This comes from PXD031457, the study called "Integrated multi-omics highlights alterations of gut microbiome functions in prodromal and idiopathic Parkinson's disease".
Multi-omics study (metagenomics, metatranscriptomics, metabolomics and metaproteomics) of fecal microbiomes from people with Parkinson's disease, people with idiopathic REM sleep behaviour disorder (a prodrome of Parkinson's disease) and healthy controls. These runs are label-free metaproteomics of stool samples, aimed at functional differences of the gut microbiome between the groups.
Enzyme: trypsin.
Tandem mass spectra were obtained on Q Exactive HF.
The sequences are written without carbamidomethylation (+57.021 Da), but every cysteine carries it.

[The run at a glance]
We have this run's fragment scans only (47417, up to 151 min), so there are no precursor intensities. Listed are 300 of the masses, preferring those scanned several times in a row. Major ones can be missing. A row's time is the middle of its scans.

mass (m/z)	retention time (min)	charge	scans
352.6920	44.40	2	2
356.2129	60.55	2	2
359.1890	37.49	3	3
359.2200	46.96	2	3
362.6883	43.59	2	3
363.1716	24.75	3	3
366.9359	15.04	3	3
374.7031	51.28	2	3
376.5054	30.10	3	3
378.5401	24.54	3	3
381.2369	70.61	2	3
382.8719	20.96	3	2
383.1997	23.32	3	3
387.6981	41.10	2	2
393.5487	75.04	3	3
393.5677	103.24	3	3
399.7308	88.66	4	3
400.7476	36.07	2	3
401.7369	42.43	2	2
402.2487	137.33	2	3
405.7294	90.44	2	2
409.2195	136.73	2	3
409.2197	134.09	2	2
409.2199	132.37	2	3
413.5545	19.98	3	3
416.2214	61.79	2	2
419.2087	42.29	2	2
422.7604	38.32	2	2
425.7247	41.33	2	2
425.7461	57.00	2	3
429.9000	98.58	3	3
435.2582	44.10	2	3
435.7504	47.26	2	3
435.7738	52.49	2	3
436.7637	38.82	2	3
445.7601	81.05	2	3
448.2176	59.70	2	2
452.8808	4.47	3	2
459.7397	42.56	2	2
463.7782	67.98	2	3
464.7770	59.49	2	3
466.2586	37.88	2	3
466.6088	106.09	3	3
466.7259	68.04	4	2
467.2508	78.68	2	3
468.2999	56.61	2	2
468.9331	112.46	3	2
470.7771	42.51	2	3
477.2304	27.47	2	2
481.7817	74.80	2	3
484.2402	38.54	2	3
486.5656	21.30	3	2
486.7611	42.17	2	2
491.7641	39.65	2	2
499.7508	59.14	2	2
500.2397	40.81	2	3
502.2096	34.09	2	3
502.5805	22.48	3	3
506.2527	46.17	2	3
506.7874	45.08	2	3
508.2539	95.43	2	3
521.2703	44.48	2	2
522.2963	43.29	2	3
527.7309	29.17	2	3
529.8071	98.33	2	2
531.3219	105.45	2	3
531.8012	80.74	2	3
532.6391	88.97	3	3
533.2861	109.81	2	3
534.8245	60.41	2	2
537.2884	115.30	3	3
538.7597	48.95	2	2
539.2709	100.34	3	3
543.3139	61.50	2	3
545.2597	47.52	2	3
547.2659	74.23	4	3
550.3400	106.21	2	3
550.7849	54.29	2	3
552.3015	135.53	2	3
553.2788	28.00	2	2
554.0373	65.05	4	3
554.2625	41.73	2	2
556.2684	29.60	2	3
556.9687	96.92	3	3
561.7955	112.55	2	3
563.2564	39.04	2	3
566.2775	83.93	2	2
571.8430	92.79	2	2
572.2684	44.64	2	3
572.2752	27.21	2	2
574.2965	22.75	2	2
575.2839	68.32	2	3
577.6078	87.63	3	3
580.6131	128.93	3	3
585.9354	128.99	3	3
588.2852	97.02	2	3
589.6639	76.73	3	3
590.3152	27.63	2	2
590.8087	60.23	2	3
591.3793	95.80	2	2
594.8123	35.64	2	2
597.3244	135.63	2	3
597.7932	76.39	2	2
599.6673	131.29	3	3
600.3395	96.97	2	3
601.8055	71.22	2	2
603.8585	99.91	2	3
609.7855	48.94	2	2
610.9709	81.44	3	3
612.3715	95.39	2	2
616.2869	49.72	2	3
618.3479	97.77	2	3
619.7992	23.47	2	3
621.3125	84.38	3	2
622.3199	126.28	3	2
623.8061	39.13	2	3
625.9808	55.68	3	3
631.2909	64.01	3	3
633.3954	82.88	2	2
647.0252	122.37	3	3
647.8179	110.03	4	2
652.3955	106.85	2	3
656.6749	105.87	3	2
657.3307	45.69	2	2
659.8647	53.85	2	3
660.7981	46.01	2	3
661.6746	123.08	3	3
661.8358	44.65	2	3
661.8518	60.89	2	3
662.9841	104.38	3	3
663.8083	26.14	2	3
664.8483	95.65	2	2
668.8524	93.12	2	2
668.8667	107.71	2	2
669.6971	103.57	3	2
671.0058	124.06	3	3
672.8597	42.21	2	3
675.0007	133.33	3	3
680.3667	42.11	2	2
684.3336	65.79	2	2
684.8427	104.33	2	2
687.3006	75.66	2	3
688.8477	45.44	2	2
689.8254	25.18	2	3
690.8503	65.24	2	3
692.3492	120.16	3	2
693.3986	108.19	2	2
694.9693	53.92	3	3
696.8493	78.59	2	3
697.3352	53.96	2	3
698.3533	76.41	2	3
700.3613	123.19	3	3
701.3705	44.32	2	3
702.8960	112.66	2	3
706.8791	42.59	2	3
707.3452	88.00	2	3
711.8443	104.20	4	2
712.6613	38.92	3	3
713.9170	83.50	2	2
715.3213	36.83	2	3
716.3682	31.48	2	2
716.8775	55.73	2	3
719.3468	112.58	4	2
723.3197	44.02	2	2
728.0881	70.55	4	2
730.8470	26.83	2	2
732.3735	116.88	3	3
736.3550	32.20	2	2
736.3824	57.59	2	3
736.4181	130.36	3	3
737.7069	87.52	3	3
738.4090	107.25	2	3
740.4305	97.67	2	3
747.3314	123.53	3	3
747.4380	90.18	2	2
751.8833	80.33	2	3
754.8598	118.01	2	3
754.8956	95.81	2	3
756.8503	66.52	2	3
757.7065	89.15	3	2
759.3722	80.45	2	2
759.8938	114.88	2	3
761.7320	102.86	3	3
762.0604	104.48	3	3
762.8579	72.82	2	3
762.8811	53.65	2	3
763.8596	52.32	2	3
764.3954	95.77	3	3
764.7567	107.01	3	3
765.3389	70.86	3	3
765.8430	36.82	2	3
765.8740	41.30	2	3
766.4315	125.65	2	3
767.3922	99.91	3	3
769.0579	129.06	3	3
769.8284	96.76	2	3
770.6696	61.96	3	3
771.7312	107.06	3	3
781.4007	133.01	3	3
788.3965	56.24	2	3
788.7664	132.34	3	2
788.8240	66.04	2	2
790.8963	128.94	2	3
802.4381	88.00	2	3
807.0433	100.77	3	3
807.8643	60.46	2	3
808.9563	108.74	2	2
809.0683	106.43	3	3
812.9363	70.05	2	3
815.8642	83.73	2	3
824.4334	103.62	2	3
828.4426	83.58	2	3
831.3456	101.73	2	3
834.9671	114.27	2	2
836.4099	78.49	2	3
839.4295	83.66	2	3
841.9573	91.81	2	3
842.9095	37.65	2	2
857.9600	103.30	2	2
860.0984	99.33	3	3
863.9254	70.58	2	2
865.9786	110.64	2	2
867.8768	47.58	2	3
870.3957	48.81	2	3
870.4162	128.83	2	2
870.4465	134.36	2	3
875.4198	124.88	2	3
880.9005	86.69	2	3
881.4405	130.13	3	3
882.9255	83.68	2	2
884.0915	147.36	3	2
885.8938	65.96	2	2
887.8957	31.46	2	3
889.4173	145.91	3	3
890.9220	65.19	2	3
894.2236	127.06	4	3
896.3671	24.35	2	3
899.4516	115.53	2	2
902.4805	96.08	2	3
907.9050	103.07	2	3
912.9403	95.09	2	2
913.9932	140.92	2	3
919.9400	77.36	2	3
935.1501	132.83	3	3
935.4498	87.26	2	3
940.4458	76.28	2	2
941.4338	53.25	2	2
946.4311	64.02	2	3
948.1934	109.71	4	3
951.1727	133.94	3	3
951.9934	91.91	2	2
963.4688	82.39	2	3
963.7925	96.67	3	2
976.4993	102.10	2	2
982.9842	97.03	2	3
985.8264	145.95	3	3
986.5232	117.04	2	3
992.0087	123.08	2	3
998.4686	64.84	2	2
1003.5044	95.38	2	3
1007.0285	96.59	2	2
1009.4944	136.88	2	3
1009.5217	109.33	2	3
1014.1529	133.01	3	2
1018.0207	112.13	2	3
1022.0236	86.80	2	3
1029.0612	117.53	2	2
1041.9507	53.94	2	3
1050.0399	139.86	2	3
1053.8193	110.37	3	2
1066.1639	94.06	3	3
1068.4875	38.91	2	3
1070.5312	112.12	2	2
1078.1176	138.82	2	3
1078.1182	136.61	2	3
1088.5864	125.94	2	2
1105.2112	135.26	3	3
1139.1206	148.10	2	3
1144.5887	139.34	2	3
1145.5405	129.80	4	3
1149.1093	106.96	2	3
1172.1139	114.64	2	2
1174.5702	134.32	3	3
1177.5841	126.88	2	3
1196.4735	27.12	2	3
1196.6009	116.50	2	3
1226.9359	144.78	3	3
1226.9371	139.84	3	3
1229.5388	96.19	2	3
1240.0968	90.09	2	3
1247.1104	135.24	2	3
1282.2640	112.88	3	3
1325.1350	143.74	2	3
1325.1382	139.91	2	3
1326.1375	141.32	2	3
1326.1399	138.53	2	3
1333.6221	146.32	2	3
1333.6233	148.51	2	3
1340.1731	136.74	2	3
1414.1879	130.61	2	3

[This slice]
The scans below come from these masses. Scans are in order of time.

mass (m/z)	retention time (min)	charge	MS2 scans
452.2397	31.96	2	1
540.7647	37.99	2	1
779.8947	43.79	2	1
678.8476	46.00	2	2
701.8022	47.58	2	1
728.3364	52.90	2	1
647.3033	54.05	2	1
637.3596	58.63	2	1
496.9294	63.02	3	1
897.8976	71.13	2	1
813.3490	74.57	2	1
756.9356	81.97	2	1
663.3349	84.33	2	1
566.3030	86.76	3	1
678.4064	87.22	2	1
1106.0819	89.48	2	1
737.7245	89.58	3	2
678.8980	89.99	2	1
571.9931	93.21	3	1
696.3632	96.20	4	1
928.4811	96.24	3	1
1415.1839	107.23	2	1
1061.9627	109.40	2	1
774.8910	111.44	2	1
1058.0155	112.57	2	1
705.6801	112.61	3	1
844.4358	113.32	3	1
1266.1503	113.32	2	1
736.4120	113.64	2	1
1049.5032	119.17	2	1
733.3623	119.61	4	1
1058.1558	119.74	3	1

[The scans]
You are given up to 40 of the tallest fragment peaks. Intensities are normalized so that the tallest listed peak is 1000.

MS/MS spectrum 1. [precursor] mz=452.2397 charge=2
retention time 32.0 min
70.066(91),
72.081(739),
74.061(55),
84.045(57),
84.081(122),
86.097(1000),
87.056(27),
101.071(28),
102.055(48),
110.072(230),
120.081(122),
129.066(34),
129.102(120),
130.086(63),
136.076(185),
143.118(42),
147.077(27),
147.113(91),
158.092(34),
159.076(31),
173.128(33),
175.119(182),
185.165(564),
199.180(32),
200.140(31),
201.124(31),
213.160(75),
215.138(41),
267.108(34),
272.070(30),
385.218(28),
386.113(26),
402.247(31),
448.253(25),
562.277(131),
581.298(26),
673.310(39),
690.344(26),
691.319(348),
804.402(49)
Peak annotations:
175.119 y1
402.247 y3
562.277 y4
691.319 y5
804.402 y6
213.160 b2
158.092 y1-NH3
385.218 y3-NH3
673.310 y5-H2O
185.165 a2
72.081 imm. V
84.045 imm. E-H2O
86.097 imm. L/I
87.056 imm. N
102.055 imm. E
Hits:
* VIECNLR | good

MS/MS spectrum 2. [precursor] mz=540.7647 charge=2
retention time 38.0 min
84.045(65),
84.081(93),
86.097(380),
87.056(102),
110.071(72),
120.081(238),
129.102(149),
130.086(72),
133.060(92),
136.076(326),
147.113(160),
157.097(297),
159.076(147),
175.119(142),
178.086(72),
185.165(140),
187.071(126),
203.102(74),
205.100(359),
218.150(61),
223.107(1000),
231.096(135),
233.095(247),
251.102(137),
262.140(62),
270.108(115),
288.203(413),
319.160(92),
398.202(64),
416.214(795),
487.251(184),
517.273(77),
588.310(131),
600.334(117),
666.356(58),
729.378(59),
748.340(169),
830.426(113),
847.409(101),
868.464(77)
Peak annotations:
147.113 y1
262.140 y2
319.160 y3
416.214 y4
487.251 y5
600.334 y6
729.378 y7
830.426 y8
251.102 b2
129.102 y1-H2O
130.086 y1-NH3
398.202 y4-H2O
233.095 b2-H2O
223.107 a2
203.102 TE-CO internal
231.096 TE internal
270.108 PGD internal
84.045 imm. E-H2O
84.081 imm. K-NH3
86.097 imm. L/I
136.076 imm. Y
Hits:
* SYTELAPGDK | firm
Looks chimeric with: TMVCAGGDIR (2+, m/z 540.25): y1 175.119, y2 288.203, y5 517.273, y6 588.310, y7 748.340, y8 847.409

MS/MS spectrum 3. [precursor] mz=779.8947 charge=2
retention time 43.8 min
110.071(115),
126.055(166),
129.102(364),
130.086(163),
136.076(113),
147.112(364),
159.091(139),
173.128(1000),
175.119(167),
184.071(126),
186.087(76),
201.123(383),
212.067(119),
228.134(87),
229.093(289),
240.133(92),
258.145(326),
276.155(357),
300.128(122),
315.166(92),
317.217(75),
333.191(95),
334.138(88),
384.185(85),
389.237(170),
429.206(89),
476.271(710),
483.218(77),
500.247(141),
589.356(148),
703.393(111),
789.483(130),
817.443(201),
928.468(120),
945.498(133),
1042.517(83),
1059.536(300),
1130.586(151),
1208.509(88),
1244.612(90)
Peak annotations:
147.112 y1
276.155 y2
389.237 y3
476.271 y4
589.356 y5
703.393 y6
817.443 y7
945.498 y8
1059.536 y9
1130.586 y10
1244.612 y11
201.123 b2
315.166 b3
429.206 b4
500.247 b5
129.102 y1-H2O
130.086 y1-NH3
258.145 y2-H2O
928.468 y8-NH3
1042.517 y9-NH3
483.218 b5-NH3
173.128 a2
186.087 NA internal
228.134 LN internal
229.093 NN internal
300.128 NNA internal
Hits:
* SLNNANQNNISIEK | firm

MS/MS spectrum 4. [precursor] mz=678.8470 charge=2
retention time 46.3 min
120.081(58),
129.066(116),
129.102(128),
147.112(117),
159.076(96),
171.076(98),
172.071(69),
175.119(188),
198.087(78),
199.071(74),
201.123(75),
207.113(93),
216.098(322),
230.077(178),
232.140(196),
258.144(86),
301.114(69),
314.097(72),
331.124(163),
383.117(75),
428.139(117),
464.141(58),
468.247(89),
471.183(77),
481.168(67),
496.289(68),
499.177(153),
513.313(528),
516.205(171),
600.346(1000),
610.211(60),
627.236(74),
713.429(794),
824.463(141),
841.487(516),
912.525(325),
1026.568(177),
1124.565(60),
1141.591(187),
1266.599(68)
Peak annotations:
147.112 y1
468.247 y4
159.076 b2
258.144 b3
129.102 y1-H2O
120.081 imm. F
Hits:
* TGVTNTTNVSFSK isolated at M+1 | fair
* QSDMDKTKYIK | speculative
More than one peptide fits the precursor and some of the fragments.

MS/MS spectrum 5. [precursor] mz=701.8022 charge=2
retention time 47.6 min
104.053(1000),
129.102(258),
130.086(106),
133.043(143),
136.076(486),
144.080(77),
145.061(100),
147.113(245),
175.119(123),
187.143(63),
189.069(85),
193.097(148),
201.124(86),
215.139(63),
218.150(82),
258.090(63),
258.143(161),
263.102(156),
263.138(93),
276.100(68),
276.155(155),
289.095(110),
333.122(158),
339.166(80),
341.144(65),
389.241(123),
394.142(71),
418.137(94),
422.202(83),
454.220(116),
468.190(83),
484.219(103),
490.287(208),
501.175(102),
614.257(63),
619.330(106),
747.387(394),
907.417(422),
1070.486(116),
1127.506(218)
Peak annotations:
147.113 y1
276.155 y2
389.241 y3
490.287 y4
619.330 y5
747.387 y7
907.417 y8
1070.486 y9
1127.506 y10
145.061 b2
276.100 b3
333.122 b4
129.102 y1-H2O
130.086 y1-NH3
258.143 y2-H2O
258.090 b3-H2O
187.143 TI-CO internal
189.069 GM internal
215.139 TI internal
289.095 CGA internal
418.137 CGAE internal
104.053 imm. M
133.043 imm. C(cam)
136.076 imm. Y
Hits:
* SGMGYCGAETIEK | firm

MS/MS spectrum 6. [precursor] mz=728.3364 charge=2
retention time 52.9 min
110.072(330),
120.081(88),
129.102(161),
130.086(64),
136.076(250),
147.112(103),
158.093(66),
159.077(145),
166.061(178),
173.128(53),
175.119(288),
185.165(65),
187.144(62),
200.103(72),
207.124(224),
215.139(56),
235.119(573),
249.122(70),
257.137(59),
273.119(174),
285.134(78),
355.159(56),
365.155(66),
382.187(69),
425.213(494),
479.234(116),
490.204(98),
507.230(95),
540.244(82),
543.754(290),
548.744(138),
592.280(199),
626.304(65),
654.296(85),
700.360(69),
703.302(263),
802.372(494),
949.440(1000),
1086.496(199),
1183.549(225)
Peak annotations:
175.119 y1
425.213 y3
540.244 y4
703.302 y5
802.372 y6
949.440 y7
1086.496 y8
543.754 y8^2
1183.549 y9
592.280 y9^2
159.077 b2
273.119 b3
507.230 b5
654.296 b6
158.093 y1-NH3
490.204 b5-NH3
479.234 a5
626.304 a6
207.124 PH-CO internal
235.119 PH internal
257.137 HF-CO internal
285.134 HF internal
382.187 PHF internal
110.072 imm. H
120.081 imm. F
136.076 imm. Y
Hits:
* TGNPHFVYDSYR | firm

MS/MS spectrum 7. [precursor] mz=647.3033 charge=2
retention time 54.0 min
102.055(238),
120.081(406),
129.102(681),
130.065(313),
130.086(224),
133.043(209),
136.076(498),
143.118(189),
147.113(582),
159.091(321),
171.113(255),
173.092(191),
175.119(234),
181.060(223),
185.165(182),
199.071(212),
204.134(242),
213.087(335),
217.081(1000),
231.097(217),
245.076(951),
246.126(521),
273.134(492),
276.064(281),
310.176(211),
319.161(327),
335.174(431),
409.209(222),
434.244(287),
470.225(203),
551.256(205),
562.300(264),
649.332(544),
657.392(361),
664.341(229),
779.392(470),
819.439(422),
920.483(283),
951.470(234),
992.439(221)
Peak annotations:
147.113 y1
335.174 y3
434.244 y4
562.300 y6
649.332 y7
819.439 y9
920.483 y10
245.076 b2
129.102 y1-H2O
130.086 y1-NH3
217.081 a2
102.055 imm. E
Hits:
* DEETGLSGAVGMK | firm

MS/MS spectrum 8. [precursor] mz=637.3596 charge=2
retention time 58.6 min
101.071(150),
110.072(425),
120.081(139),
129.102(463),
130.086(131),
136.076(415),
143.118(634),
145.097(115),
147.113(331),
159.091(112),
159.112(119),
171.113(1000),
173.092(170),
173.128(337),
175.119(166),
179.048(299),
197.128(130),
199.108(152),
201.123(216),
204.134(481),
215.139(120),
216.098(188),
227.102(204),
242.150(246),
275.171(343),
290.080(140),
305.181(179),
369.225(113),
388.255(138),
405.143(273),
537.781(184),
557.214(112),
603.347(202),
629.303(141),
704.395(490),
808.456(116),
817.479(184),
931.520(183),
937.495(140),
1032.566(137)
Peak annotations:
147.113 y1
204.134 y2
275.171 y3
388.255 y4
603.347 y6
704.395 y7
817.479 y8
931.520 y9
1032.566 y10
171.113 b2
242.150 b3
129.102 y1-H2O
130.086 y1-NH3
143.118 a2
145.097 AT-CO internal
173.092 AT internal
197.128 LT-H2O internal
215.139 LT internal
216.098 TN internal
Hits:
* VAATNLTNTLAGK | firm

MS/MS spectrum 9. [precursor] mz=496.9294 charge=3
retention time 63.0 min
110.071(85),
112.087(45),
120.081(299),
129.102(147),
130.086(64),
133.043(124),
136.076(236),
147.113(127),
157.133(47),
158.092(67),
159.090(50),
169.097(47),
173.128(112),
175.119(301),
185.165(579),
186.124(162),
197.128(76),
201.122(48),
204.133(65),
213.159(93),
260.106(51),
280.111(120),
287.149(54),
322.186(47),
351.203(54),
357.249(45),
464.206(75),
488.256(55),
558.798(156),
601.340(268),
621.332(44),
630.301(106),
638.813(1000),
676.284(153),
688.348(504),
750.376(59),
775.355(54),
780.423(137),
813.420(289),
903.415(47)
Peak annotations:
175.119 y1
488.256 y4
601.340 y5
813.420 y7
558.798 y9^2
638.813 y10^2
688.348 y11^2
213.159 b2
158.092 y1-NH3
630.301 y10-NH3^2
185.165 a2
260.106 VC internal
464.206 CFR internal
112.087 imm. R-NH3
120.081 imm. F
133.043 imm. C(cam)
Hits:
* IVCFRPDLNAQR | firm

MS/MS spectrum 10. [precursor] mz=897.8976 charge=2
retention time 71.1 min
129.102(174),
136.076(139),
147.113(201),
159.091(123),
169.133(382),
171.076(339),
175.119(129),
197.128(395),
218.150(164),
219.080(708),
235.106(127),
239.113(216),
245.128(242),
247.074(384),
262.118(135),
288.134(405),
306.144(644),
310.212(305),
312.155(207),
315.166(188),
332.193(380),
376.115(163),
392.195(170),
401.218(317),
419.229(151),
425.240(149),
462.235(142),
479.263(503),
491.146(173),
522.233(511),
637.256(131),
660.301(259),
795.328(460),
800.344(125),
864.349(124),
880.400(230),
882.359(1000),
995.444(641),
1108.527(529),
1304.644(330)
Peak annotations:
147.113 y1
522.233 y5
637.256 y6
795.328 y8
882.359 y9
995.444 y10
1108.527 y11
1304.644 y13
247.074 b2
376.115 b3
491.146 b4
800.344 b7
129.102 y1-H2O
864.349 y9-H2O
219.080 a2
169.133 PV-CO internal
197.128 PV internal
310.212 PVL internal
312.155 DPV internal
425.240 DPVL internal
Hits:
* DMEDPVLLSGTDGCGTK | firm

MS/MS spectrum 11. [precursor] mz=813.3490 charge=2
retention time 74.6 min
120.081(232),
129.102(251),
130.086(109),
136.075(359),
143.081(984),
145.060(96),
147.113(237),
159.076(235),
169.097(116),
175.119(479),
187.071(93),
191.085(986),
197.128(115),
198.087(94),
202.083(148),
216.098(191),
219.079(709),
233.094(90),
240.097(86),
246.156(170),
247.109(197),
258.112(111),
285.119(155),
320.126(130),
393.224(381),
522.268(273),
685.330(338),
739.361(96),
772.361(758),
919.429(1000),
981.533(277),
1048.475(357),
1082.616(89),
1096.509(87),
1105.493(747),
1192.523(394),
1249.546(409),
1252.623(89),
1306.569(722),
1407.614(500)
Peak annotations:
175.119 y1
246.156 y2
393.224 y3
522.268 y4
685.330 y5
772.361 y6
919.429 y7
1048.475 y8
1105.493 y9
1192.523 y10
1249.546 y11
1306.569 y12
1407.614 y13
219.079 b2
320.126 b3
191.085 a2
145.060 GS internal
159.076 TG internal
187.071 GE internal
198.087 TGG-H2O internal
202.083 GGS internal
216.098 TGG internal
233.094 MT internal
120.081 imm. F
136.075 imm. Y
Hits:
* SMTGGSGEFSYEFAR | firm

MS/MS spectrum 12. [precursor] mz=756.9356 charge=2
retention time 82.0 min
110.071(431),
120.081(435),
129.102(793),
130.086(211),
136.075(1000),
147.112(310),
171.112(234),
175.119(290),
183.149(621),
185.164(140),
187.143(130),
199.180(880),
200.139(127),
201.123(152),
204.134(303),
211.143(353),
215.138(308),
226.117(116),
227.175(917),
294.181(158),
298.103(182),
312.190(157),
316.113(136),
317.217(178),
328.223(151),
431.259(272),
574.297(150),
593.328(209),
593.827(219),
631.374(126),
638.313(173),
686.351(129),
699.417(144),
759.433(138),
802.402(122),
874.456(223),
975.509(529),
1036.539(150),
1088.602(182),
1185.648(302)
Peak annotations:
147.112 y1
204.134 y2
317.217 y3
431.259 y4
631.374 y6
759.433 y7
874.456 y8
975.509 y9
1088.602 y10
1185.648 y11
593.328 y11^2
227.175 b2
328.223 b3
129.102 y1-H2O
130.086 y1-NH3
199.180 a2
171.112 LG internal
183.149 PL-CO internal
187.143 LT-CO internal
201.123 TV internal
211.143 PL internal
215.138 LT internal
294.181 LTP-H2O internal
312.190 LTP internal
593.827 y11^2 iso1
Hits:
* ILTPLTDQTVNLGK | firm

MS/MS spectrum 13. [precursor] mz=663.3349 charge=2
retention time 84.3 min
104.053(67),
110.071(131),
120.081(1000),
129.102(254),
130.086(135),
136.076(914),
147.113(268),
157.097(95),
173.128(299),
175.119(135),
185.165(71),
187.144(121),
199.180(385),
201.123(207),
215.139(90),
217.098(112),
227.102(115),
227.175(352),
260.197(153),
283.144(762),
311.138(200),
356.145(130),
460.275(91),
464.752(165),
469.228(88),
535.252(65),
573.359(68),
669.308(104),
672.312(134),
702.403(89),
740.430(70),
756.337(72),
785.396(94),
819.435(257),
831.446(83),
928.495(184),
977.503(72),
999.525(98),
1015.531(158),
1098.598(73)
Peak annotations:
147.113 y1
260.197 y2
460.275 y4
573.359 y5
702.403 y6
831.446 y7
928.495 y8
464.752 y8^2
1015.531 y9
311.138 b2
129.102 y1-H2O
130.086 y1-NH3
283.144 a2
227.102 PE internal
356.145 PEE internal
469.228 PEEL internal
669.308 PEELAE internal
120.081 imm. F
136.076 imm. Y
Hits:
* FYSPEELAEIK | firm
Looks chimeric with: ILVTLLHEMQK (2+, m/z 662.89): b2 227.175, y4 535.252, y5 672.312, y6 785.396, y8 999.525, y9 1098.598

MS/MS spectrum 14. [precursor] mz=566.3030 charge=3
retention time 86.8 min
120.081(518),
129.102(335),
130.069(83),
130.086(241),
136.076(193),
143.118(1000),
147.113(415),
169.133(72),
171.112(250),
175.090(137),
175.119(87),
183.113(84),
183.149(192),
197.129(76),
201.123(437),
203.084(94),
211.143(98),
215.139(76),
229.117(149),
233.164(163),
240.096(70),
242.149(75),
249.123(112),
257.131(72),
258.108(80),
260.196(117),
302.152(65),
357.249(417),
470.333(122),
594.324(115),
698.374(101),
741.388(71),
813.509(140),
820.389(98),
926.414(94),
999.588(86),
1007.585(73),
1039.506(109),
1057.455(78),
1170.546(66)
Peak annotations:
147.113 y1
260.196 y2
357.249 y3
470.333 y4
813.509 y7
1007.585 y9
698.374 y13^2
171.112 b2
302.152 b3
129.102 y1-H2O
130.086 y1-NH3
143.118 a2
175.090 MA-CO internal
183.149 LP-CO internal
197.129 TI-H2O internal
203.084 MA internal
211.143 LP internal
215.139 TI internal
Hits:
* GLMADTTGHTIELPIK | firm

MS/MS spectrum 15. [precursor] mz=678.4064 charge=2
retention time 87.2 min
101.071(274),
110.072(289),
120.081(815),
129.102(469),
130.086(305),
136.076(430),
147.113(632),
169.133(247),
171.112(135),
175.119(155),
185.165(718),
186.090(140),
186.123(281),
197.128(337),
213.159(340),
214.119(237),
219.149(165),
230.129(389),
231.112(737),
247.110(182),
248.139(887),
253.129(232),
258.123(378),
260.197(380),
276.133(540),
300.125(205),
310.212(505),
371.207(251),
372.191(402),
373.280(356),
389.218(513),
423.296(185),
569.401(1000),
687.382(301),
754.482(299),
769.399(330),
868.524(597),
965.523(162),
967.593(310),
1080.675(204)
Peak annotations:
147.113 y1
260.197 y2
373.280 y3
569.401 y5
754.482 y7
868.524 y8
967.593 y9
1080.675 y10
276.133 b2
389.218 b3
129.102 y1-H2O
130.086 y1-NH3
258.123 b2-H2O
371.207 b3-H2O
372.191 b3-NH3
769.399 b7-H2O
965.523 b9-H2O
101.071 a1
248.139 a2
169.133 PV-CO internal
185.165 LV-CO internal
186.123 VN-CO internal
197.128 PV internal
213.159 LV internal
214.119 VN internal
310.212 PVL internal
423.296 PVLL internal
120.081 imm. F
Hits:
* QFLVNGQPVLLK | fair
* QFLVNGQPVLIK | speculative
I/L variants: identical fragment masses.

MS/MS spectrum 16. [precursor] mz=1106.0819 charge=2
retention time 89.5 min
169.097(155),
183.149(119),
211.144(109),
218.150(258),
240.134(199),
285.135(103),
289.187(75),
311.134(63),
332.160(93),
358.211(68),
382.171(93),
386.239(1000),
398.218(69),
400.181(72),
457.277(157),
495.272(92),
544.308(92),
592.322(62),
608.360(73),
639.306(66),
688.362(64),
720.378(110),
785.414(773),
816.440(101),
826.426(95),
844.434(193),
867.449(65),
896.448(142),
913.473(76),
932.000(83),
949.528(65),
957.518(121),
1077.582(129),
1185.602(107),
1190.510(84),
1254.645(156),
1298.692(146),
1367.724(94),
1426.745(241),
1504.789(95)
Peak annotations:
218.150 y2
289.187 y3
386.239 y4
457.277 y5
544.308 y6
688.362 y8
785.414 y9
913.473 y10
1254.645 y13
1367.724 y14
1504.789 y15
826.426 y16^2
844.434 b7
957.518 b8
1185.602 b10
1298.692 b11
1426.745 b12
896.448 y10-NH3
169.097 b2-H2O
332.160 b3-H2O
816.440 a7
183.149 PI-CO internal
211.144 PI internal
240.134 APA internal
285.135 FH internal
358.211 PIF internal
398.218 IFH internal
400.181 PGSSA internal
495.272 PIFH internal
Hits:
* VSYPIFHINNIQPGSSAPAAK | firm

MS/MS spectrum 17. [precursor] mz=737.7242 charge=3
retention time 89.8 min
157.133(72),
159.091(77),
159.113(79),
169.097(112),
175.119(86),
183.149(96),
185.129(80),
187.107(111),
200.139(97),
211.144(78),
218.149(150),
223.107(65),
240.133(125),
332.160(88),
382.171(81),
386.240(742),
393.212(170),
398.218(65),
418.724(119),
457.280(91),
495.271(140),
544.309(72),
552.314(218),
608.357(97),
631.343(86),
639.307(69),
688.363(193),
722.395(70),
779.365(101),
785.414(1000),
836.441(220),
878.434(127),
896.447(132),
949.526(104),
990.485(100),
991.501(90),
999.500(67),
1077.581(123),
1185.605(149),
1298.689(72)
Same neutral mass as scan 16, in a different charge state and at about the same time. The peaks in common include that scan's b10, b11, y2, y4, y5, y6, y8 and y9.
Peak annotations:
218.149 y2
386.240 y4
457.280 y5
544.309 y6
631.343 y7
688.363 y8
785.414 y9
393.212 y9^2
187.107 b2
1185.605 b10
1298.689 b11
200.139 y2-H2O
896.447 y10-NH3
169.097 b2-H2O
332.160 b3-H2O
159.113 a2
183.149 PI-CO internal
211.144 PI internal
240.133 APA internal
398.218 IFH internal
495.271 PIFH internal
608.357 PIFHI internal
722.395 PIFHIN internal
Hits:
* VSYPIFHINNIQPGSSAPAAK | firm

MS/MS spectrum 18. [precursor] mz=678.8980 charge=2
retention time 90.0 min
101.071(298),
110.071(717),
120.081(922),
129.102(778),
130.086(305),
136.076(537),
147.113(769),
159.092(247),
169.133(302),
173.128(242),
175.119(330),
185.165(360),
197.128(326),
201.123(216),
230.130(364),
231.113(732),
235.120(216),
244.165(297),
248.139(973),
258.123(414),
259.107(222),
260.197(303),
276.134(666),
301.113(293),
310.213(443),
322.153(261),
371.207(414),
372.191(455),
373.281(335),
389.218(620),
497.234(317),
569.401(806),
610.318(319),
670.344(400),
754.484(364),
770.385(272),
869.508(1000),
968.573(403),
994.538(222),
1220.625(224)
Peak annotations:
147.113 y1
260.197 y2
373.281 y3
569.401 y5
754.484 y7
869.508 y8
968.573 y9
276.134 b2
389.218 b3
129.102 y1-H2O
130.086 y1-NH3
258.123 b2-H2O
259.107 b2-NH3
371.207 b3-H2O
372.191 b3-NH3
770.385 b7-H2O
101.071 a1
248.139 a2
169.133 PV-CO internal
197.128 PV internal
301.113 N(deam)GQ internal
310.213 PVL internal
120.081 imm. F
Hits:
* QFLVN(deam)GQPVLLK | good

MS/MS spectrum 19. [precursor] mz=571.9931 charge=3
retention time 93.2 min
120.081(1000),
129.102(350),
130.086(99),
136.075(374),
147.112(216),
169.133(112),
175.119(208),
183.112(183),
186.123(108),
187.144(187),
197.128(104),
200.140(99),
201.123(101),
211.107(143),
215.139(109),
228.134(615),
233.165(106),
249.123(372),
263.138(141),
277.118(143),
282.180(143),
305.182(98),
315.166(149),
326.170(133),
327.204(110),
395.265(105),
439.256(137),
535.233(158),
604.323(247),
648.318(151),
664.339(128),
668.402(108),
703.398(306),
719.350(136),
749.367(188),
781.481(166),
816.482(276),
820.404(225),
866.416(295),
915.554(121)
Peak annotations:
147.112 y1
305.182 y3
535.233 y5
648.318 y6
749.367 y7
820.404 y8
215.139 b2
668.402 b6
781.481 b7
129.102 y1-H2O
130.086 y1-NH3
200.140 y2-H2O
201.123 y2-NH3
197.128 b2-H2O
187.144 a2
326.170 PVE internal
439.256 PVEL internal
Hits:
* LTKPVELIATLDDSAK | firm
Looks chimeric with: LNVISNLLEK (2+, m/z 571.84): b2 228.134, b3 327.204, y6 703.398, y7 816.482, y8 915.554

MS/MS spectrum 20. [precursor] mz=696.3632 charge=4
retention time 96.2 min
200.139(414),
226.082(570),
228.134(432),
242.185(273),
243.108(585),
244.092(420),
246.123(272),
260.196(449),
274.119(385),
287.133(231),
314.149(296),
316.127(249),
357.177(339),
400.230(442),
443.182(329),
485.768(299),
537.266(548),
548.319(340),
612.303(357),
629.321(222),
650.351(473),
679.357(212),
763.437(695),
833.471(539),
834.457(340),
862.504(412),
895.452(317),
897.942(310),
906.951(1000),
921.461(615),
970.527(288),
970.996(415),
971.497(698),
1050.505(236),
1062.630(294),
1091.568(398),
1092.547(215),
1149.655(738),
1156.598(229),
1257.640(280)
Peak annotations:
260.196 y2
833.471 y9
1156.598 y12
1257.640 y13
629.321 y13^2
970.996 y19^2
970.527 b8
485.768 b8^2
906.951 b16^2
242.185 y2-H2O
897.942 b16-H2O^2
357.177 ENI internal
971.497 y19^2 iso1
Hits:
* VSWENIIKPDETLTGEHGSTATGVIK | good

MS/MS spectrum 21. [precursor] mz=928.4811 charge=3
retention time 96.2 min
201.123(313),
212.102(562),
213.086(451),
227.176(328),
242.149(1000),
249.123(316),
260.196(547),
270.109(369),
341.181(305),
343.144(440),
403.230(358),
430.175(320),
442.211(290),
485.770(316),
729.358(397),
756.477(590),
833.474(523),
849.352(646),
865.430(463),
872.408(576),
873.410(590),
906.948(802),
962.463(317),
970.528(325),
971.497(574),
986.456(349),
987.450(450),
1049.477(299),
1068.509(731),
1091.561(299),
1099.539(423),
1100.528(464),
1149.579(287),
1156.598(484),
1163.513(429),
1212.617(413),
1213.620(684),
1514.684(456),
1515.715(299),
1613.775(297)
Peak annotations:
260.196 y2
833.474 y9
1156.598 y12
729.358 b6
970.528 b8
485.770 b8^2
906.948 b16^2
Hits:
* VSWENIIKPDETLTGEHGSTATGVIK isolated at M+1 | tentative

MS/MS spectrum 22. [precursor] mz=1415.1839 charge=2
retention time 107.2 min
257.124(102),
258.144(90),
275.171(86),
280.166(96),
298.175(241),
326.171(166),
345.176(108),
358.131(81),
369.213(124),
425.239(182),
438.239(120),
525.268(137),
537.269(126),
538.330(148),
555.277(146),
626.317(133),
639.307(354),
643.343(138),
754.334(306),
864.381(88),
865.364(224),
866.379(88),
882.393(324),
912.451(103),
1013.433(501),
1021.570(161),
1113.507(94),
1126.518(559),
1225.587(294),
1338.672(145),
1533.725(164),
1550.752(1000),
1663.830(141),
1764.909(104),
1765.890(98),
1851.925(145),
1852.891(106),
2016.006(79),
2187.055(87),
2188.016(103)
Peak annotations:
275.171 y2
438.239 y3
525.268 y4
639.307 y5
754.334 y6
882.393 y7
1013.433 y8
1126.518 y9
1225.587 y10
1338.672 y11
1550.752 y13
1663.830 y14
1764.909 y15
1851.925 y16
2187.055 y19
643.343 b7
258.144 y2-NH3
864.381 y7-H2O
865.364 y7-NH3
1533.725 y13-NH3
298.175 b3-H2O
369.213 b4-H2O
555.277 b6-NH3
626.317 b7-NH3
257.124 AAN internal
326.171 LPD internal
345.176 TTAA internal
425.239 PDIV internal
Hits:
* LTTAANAGDYSTLPDIVLMQDNSYQK | firm

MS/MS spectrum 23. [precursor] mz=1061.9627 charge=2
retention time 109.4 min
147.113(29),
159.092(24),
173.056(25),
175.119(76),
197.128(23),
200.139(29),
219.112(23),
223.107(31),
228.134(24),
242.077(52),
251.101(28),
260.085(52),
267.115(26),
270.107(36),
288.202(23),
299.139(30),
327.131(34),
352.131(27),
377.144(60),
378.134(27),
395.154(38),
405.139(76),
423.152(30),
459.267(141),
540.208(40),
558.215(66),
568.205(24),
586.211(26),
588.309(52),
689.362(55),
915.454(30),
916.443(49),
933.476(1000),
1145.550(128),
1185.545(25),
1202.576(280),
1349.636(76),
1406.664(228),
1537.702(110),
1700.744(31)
Peak annotations:
175.119 y1
288.202 y2
459.267 y4
588.309 y5
689.362 y6
933.476 y8
1145.550 y10
1202.576 y11
1349.636 y12
1406.664 y13
173.056 b2
916.443 y8-NH3
1185.545 y11-NH3
200.139 NL-CO internal
228.134 NL internal
270.107 GPD internal
299.139 YY-CO internal
327.131 YY internal
352.131 M(ox)GF internal
Hits:
* DGAYYM(ox)GFGPDPFTEGNLR | fair
* NGSYYMGFGPDPFTEGNLR isolated at M+1 | speculative
More than one peptide fits the precursor and some of the fragments.

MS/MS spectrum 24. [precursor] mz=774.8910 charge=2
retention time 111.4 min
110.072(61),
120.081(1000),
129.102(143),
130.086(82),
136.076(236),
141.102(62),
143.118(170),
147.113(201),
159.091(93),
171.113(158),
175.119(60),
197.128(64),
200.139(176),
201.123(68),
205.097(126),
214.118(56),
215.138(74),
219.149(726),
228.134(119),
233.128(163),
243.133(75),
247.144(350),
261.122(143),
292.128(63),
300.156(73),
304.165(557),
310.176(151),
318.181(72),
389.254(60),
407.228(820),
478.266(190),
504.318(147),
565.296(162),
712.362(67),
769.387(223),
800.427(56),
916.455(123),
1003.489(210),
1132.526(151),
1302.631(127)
Peak annotations:
147.113 y1
310.176 y2
407.228 y3
478.266 y4
565.296 y5
712.362 y6
769.387 y7
916.455 y8
1003.489 y9
1132.526 y10
1302.631 y12
247.144 b2
304.165 b3
129.102 y1-H2O
130.086 y1-NH3
219.149 a2
143.118 GL-CO internal
171.113 GL internal
205.097 FG internal
215.138 LE-CO internal
233.128 PY-CO internal
243.133 LE internal
261.122 PY internal
292.128 SFG internal
300.156 GLE internal
318.181 FGL internal
120.081 imm. F
136.076 imm. Y
Hits:
* VFGLESFGFSAPYK | firm

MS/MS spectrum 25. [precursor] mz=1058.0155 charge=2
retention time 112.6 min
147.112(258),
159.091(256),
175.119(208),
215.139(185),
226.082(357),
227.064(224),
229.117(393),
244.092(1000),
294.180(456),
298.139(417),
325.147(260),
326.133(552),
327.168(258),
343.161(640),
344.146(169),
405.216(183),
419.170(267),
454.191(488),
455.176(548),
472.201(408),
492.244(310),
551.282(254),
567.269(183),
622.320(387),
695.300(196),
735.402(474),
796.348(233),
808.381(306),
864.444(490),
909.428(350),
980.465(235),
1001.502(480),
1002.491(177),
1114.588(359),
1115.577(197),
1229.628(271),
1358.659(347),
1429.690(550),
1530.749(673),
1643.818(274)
Peak annotations:
147.112 y1
294.180 y2
551.282 y4
622.320 y5
735.402 y6
864.444 y7
1001.502 y8
1114.588 y9
1229.628 y10
1358.659 y11
1429.690 y12
1530.749 y13
1643.818 y14
244.092 b2
343.161 b3
472.201 b4
405.216 y3-NH3
226.082 b2-H2O
227.064 b2-NH3
325.147 b3-H2O
326.133 b3-NH3
454.191 b4-H2O
455.176 b4-NH3
567.269 b5-H2O
215.139 LT internal
229.117 VE internal
344.146 DVE internal
Hits:
* QDVELTAEDLHELAEQFK | firm

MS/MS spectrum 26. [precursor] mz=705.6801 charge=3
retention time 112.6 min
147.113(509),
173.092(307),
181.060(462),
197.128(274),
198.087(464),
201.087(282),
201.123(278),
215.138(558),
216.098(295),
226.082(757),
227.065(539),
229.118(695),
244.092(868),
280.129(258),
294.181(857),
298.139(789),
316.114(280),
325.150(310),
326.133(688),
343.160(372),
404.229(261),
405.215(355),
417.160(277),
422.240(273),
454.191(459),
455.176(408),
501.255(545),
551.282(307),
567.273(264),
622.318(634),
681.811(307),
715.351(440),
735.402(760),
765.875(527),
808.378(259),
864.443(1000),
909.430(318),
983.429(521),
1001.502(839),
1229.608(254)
Same neutral mass as scan 25, in a different charge state and at about the same time. Recurring here: that scan's y1, y2, y4, y5, y6, y7, y8 and y10.
Peak annotations:
147.113 y1
294.181 y2
422.240 y3
551.282 y4
622.318 y5
735.402 y6
864.443 y7
1001.502 y8
501.255 y8^2
1229.608 y10
715.351 y12^2
765.875 y13^2
244.092 b2
343.160 b3
404.229 y3-H2O
405.215 y3-NH3
226.082 b2-H2O
227.065 b2-NH3
325.150 b3-H2O
326.133 b3-NH3
454.191 b4-H2O
455.176 b4-NH3
567.273 b5-H2O
983.429 b9-H2O
681.811 b12-H2O^2
216.098 a2
173.092 TA internal
197.128 LT-H2O internal
201.087 AE internal
201.123 VE-CO internal
215.138 LT internal
229.118 VE internal
316.114 AED internal
417.160 TAED internal
Hits:
* QDVELTAEDLHELAEQFK | firm

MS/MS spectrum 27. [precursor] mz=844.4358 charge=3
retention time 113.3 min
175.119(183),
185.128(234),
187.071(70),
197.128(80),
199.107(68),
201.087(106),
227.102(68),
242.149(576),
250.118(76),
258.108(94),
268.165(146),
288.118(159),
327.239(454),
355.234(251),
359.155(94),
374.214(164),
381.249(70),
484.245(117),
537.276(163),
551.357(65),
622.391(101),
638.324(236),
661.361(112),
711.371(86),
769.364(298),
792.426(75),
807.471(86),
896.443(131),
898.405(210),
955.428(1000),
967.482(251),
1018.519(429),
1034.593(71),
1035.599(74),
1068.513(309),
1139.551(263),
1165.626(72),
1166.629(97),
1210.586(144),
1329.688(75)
Peak annotations:
175.119 y1
374.214 y4
537.276 y5
638.324 y6
769.364 y7
898.405 y8
955.428 y9
1068.513 y10
1139.551 y11
1210.586 y12
185.128 b2
242.149 b3
355.234 b4
551.357 b6
622.391 b7
327.239 a4
187.071 DA internal
197.128 PV internal
268.165 GIP internal
381.249 LGIP internal
Hits:
* ALGIPVALTNDANAAALGEMTYGAAR | firm
Looks chimeric with: TGEAYMNLAEAYLLK (2+, m/z 843.92): b3 288.118, b4 359.155, y9 1034.593, y10 1165.626

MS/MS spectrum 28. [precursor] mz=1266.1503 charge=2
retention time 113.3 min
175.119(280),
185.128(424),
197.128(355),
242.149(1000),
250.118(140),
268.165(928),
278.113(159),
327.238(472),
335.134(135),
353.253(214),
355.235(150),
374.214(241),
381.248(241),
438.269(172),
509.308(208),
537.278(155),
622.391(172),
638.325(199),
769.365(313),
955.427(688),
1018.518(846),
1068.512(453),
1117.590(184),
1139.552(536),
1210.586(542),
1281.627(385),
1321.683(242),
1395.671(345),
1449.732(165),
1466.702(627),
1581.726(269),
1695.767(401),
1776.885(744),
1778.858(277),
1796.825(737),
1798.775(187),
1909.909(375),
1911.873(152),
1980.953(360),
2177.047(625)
Same neutral mass as scan 27, in a different charge state and at about the same time. Shared peaks include scan 27's y4, y5, y6, y7, y9, y10, y11 and y12.
Peak annotations:
175.119 y1
374.214 y4
537.278 y5
638.325 y6
769.365 y7
955.427 y9
1068.512 y10
1139.552 y11
1210.586 y12
1281.627 y13
1395.671 y14
1466.702 y15
1581.726 y16
1695.767 y17
1796.825 y18
1909.909 y19
1980.953 y20
2177.047 y22
185.128 b2
242.149 b3
355.235 b4
622.391 b7
327.238 a4
197.128 PV internal
268.165 GIP internal
381.248 LGIP internal
Hits:
* ALGIPVALTNDANAAALGEMTYGAAR | firm

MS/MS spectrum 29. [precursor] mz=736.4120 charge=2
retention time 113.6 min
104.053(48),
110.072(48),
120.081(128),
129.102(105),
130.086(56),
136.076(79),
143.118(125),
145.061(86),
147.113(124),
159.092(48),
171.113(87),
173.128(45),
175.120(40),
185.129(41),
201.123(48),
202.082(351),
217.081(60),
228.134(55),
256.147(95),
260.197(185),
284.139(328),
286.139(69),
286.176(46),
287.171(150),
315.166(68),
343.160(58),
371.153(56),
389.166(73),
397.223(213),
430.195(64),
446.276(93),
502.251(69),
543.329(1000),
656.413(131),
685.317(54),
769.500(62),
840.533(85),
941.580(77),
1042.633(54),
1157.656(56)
Peak annotations:
147.113 y1
260.197 y2
446.276 y3
543.329 y4
656.413 y5
769.500 y6
840.533 y7
941.580 y8
1042.633 y9
1157.656 y10
145.061 b2
202.082 b3
315.166 b4
430.195 b5
129.102 y1-H2O
130.086 y1-NH3
685.317 b8-H2O
287.171 a4
143.118 GL-CO internal
171.113 GL internal
185.129 AI internal
217.081 DT internal
228.134 GGL internal
256.147 PW-CO internal
284.139 PW internal
286.139 GLD internal
286.176 TAI internal
343.160 GGLD internal
389.166 DTTA internal
397.223 IPW internal
159.092 imm. W
Hits:
* SGGLDTTAIIPWLK | good

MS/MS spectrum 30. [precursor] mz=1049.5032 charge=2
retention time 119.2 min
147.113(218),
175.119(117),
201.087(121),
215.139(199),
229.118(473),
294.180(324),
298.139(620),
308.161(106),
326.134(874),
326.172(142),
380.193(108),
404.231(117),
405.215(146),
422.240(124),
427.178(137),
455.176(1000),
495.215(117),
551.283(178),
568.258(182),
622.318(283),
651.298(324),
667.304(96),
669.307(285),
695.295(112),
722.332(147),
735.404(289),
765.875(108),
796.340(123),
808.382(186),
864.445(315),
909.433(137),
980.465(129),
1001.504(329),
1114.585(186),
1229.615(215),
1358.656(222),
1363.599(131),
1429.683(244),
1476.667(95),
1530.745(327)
Against scan 25, the neutral mass is about 17.02 Da lighter. Shared peaks include scan 25's y6, y7, y8, y9, y10, y11, y12 and y13. Shifted by that mass: that scan's b3 to 326.134, b4 to 455.176.
Peak annotations:
147.113 y1
294.180 y2
422.240 y3
551.283 y4
622.318 y5
735.404 y6
864.445 y7
1001.504 y8
1114.585 y9
1229.615 y10
1358.656 y11
1429.683 y12
1530.745 y13
765.875 y13^2
326.134 b3
455.176 b4
568.258 b5
669.307 b6
1363.599 b12
404.231 y3-H2O
405.215 y3-NH3
651.298 b6-H2O
722.332 b7-H2O
298.139 a3
427.178 a4
201.087 AE internal
215.139 LT internal
229.118 VE internal
380.193 LHE internal
495.215 EDLH internal
Hits:
* (pyro)-QDVELTAEDLHELAEQFK | firm

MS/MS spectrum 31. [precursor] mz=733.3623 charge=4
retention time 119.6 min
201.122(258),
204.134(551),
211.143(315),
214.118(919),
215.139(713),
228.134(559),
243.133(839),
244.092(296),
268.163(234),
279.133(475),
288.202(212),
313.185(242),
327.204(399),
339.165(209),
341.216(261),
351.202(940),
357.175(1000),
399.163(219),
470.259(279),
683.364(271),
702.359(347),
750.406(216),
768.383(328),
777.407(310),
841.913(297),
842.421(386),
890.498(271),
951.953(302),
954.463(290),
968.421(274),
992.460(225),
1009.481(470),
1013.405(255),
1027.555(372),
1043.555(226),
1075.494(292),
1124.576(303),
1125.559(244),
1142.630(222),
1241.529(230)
Peak annotations: no assignments
Hits: no peptide assigned

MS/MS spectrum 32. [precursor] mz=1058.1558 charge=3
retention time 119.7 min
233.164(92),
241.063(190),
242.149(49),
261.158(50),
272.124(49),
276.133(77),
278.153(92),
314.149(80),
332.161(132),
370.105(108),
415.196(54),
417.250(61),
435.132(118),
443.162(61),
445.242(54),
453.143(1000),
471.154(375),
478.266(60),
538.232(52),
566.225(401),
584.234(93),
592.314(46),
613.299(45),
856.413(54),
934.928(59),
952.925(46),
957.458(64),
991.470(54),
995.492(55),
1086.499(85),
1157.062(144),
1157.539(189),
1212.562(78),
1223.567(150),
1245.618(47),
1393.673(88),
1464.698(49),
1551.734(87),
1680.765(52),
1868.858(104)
Peak annotations:
278.153 y2
478.266 y4
592.314 y5
856.413 y7
957.458 y8
1086.499 y9
1223.567 y10
1393.673 y12
1464.698 y13
1868.858 y17
934.928 y17^2
Hits:
* CPEVLYQPSMVGM(ox)EAAGIHETTYNSIMK | good

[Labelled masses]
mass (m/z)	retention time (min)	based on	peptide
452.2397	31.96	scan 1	VIECNLR
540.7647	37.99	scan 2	SYTELAPGDK
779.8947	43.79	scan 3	SLNNANQNNISIEK
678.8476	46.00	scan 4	TGVTNTTNVSFSK isolated at M+1 (uncertain)
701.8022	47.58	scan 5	SGMGYCGAETIEK
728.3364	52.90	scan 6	TGNPHFVYDSYR
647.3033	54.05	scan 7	DEETGLSGAVGMK
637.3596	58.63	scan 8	VAATNLTNTLAGK
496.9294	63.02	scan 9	IVCFRPDLNAQR
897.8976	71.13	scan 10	DMEDPVLLSGTDGCGTK
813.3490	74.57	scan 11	SMTGGSGEFSYEFAR
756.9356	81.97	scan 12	ILTPLTDQTVNLGK
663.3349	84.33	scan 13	FYSPEELAEIK
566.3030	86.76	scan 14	GLMADTTGHTIELPIK
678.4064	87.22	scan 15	QFLVNGQPVLLK (I or L uncertain)
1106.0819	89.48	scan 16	VSYPIFHINNIQPGSSAPAAK
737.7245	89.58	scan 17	VSYPIFHINNIQPGSSAPAAK
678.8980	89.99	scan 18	QFLVN(deam)GQPVLLK
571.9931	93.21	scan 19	LTKPVELIATLDDSAK
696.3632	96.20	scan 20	VSWENIIKPDETLTGEHGSTATGVIK
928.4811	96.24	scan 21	VSWENIIKPDETLTGEHGSTATGVIK isolated at M+1 (uncertain)
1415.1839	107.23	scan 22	LTTAANAGDYSTLPDIVLMQDNSYQK
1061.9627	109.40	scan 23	DGAYYM(ox)GFGPDPFTEGNLR (uncertain)
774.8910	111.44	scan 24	VFGLESFGFSAPYK
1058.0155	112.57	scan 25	QDVELTAEDLHELAEQFK
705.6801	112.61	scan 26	QDVELTAEDLHELAEQFK
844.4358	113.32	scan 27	ALGIPVALTNDANAAALGEMTYGAAR
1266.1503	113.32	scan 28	ALGIPVALTNDANAAALGEMTYGAAR
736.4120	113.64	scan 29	SGGLDTTAIIPWLK
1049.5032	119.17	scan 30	(pyro)-QDVELTAEDLHELAEQFK
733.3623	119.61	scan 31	unknown
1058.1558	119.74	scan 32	CPEVLYQPSMVGM(ox)EAAGIHETTYNSIMK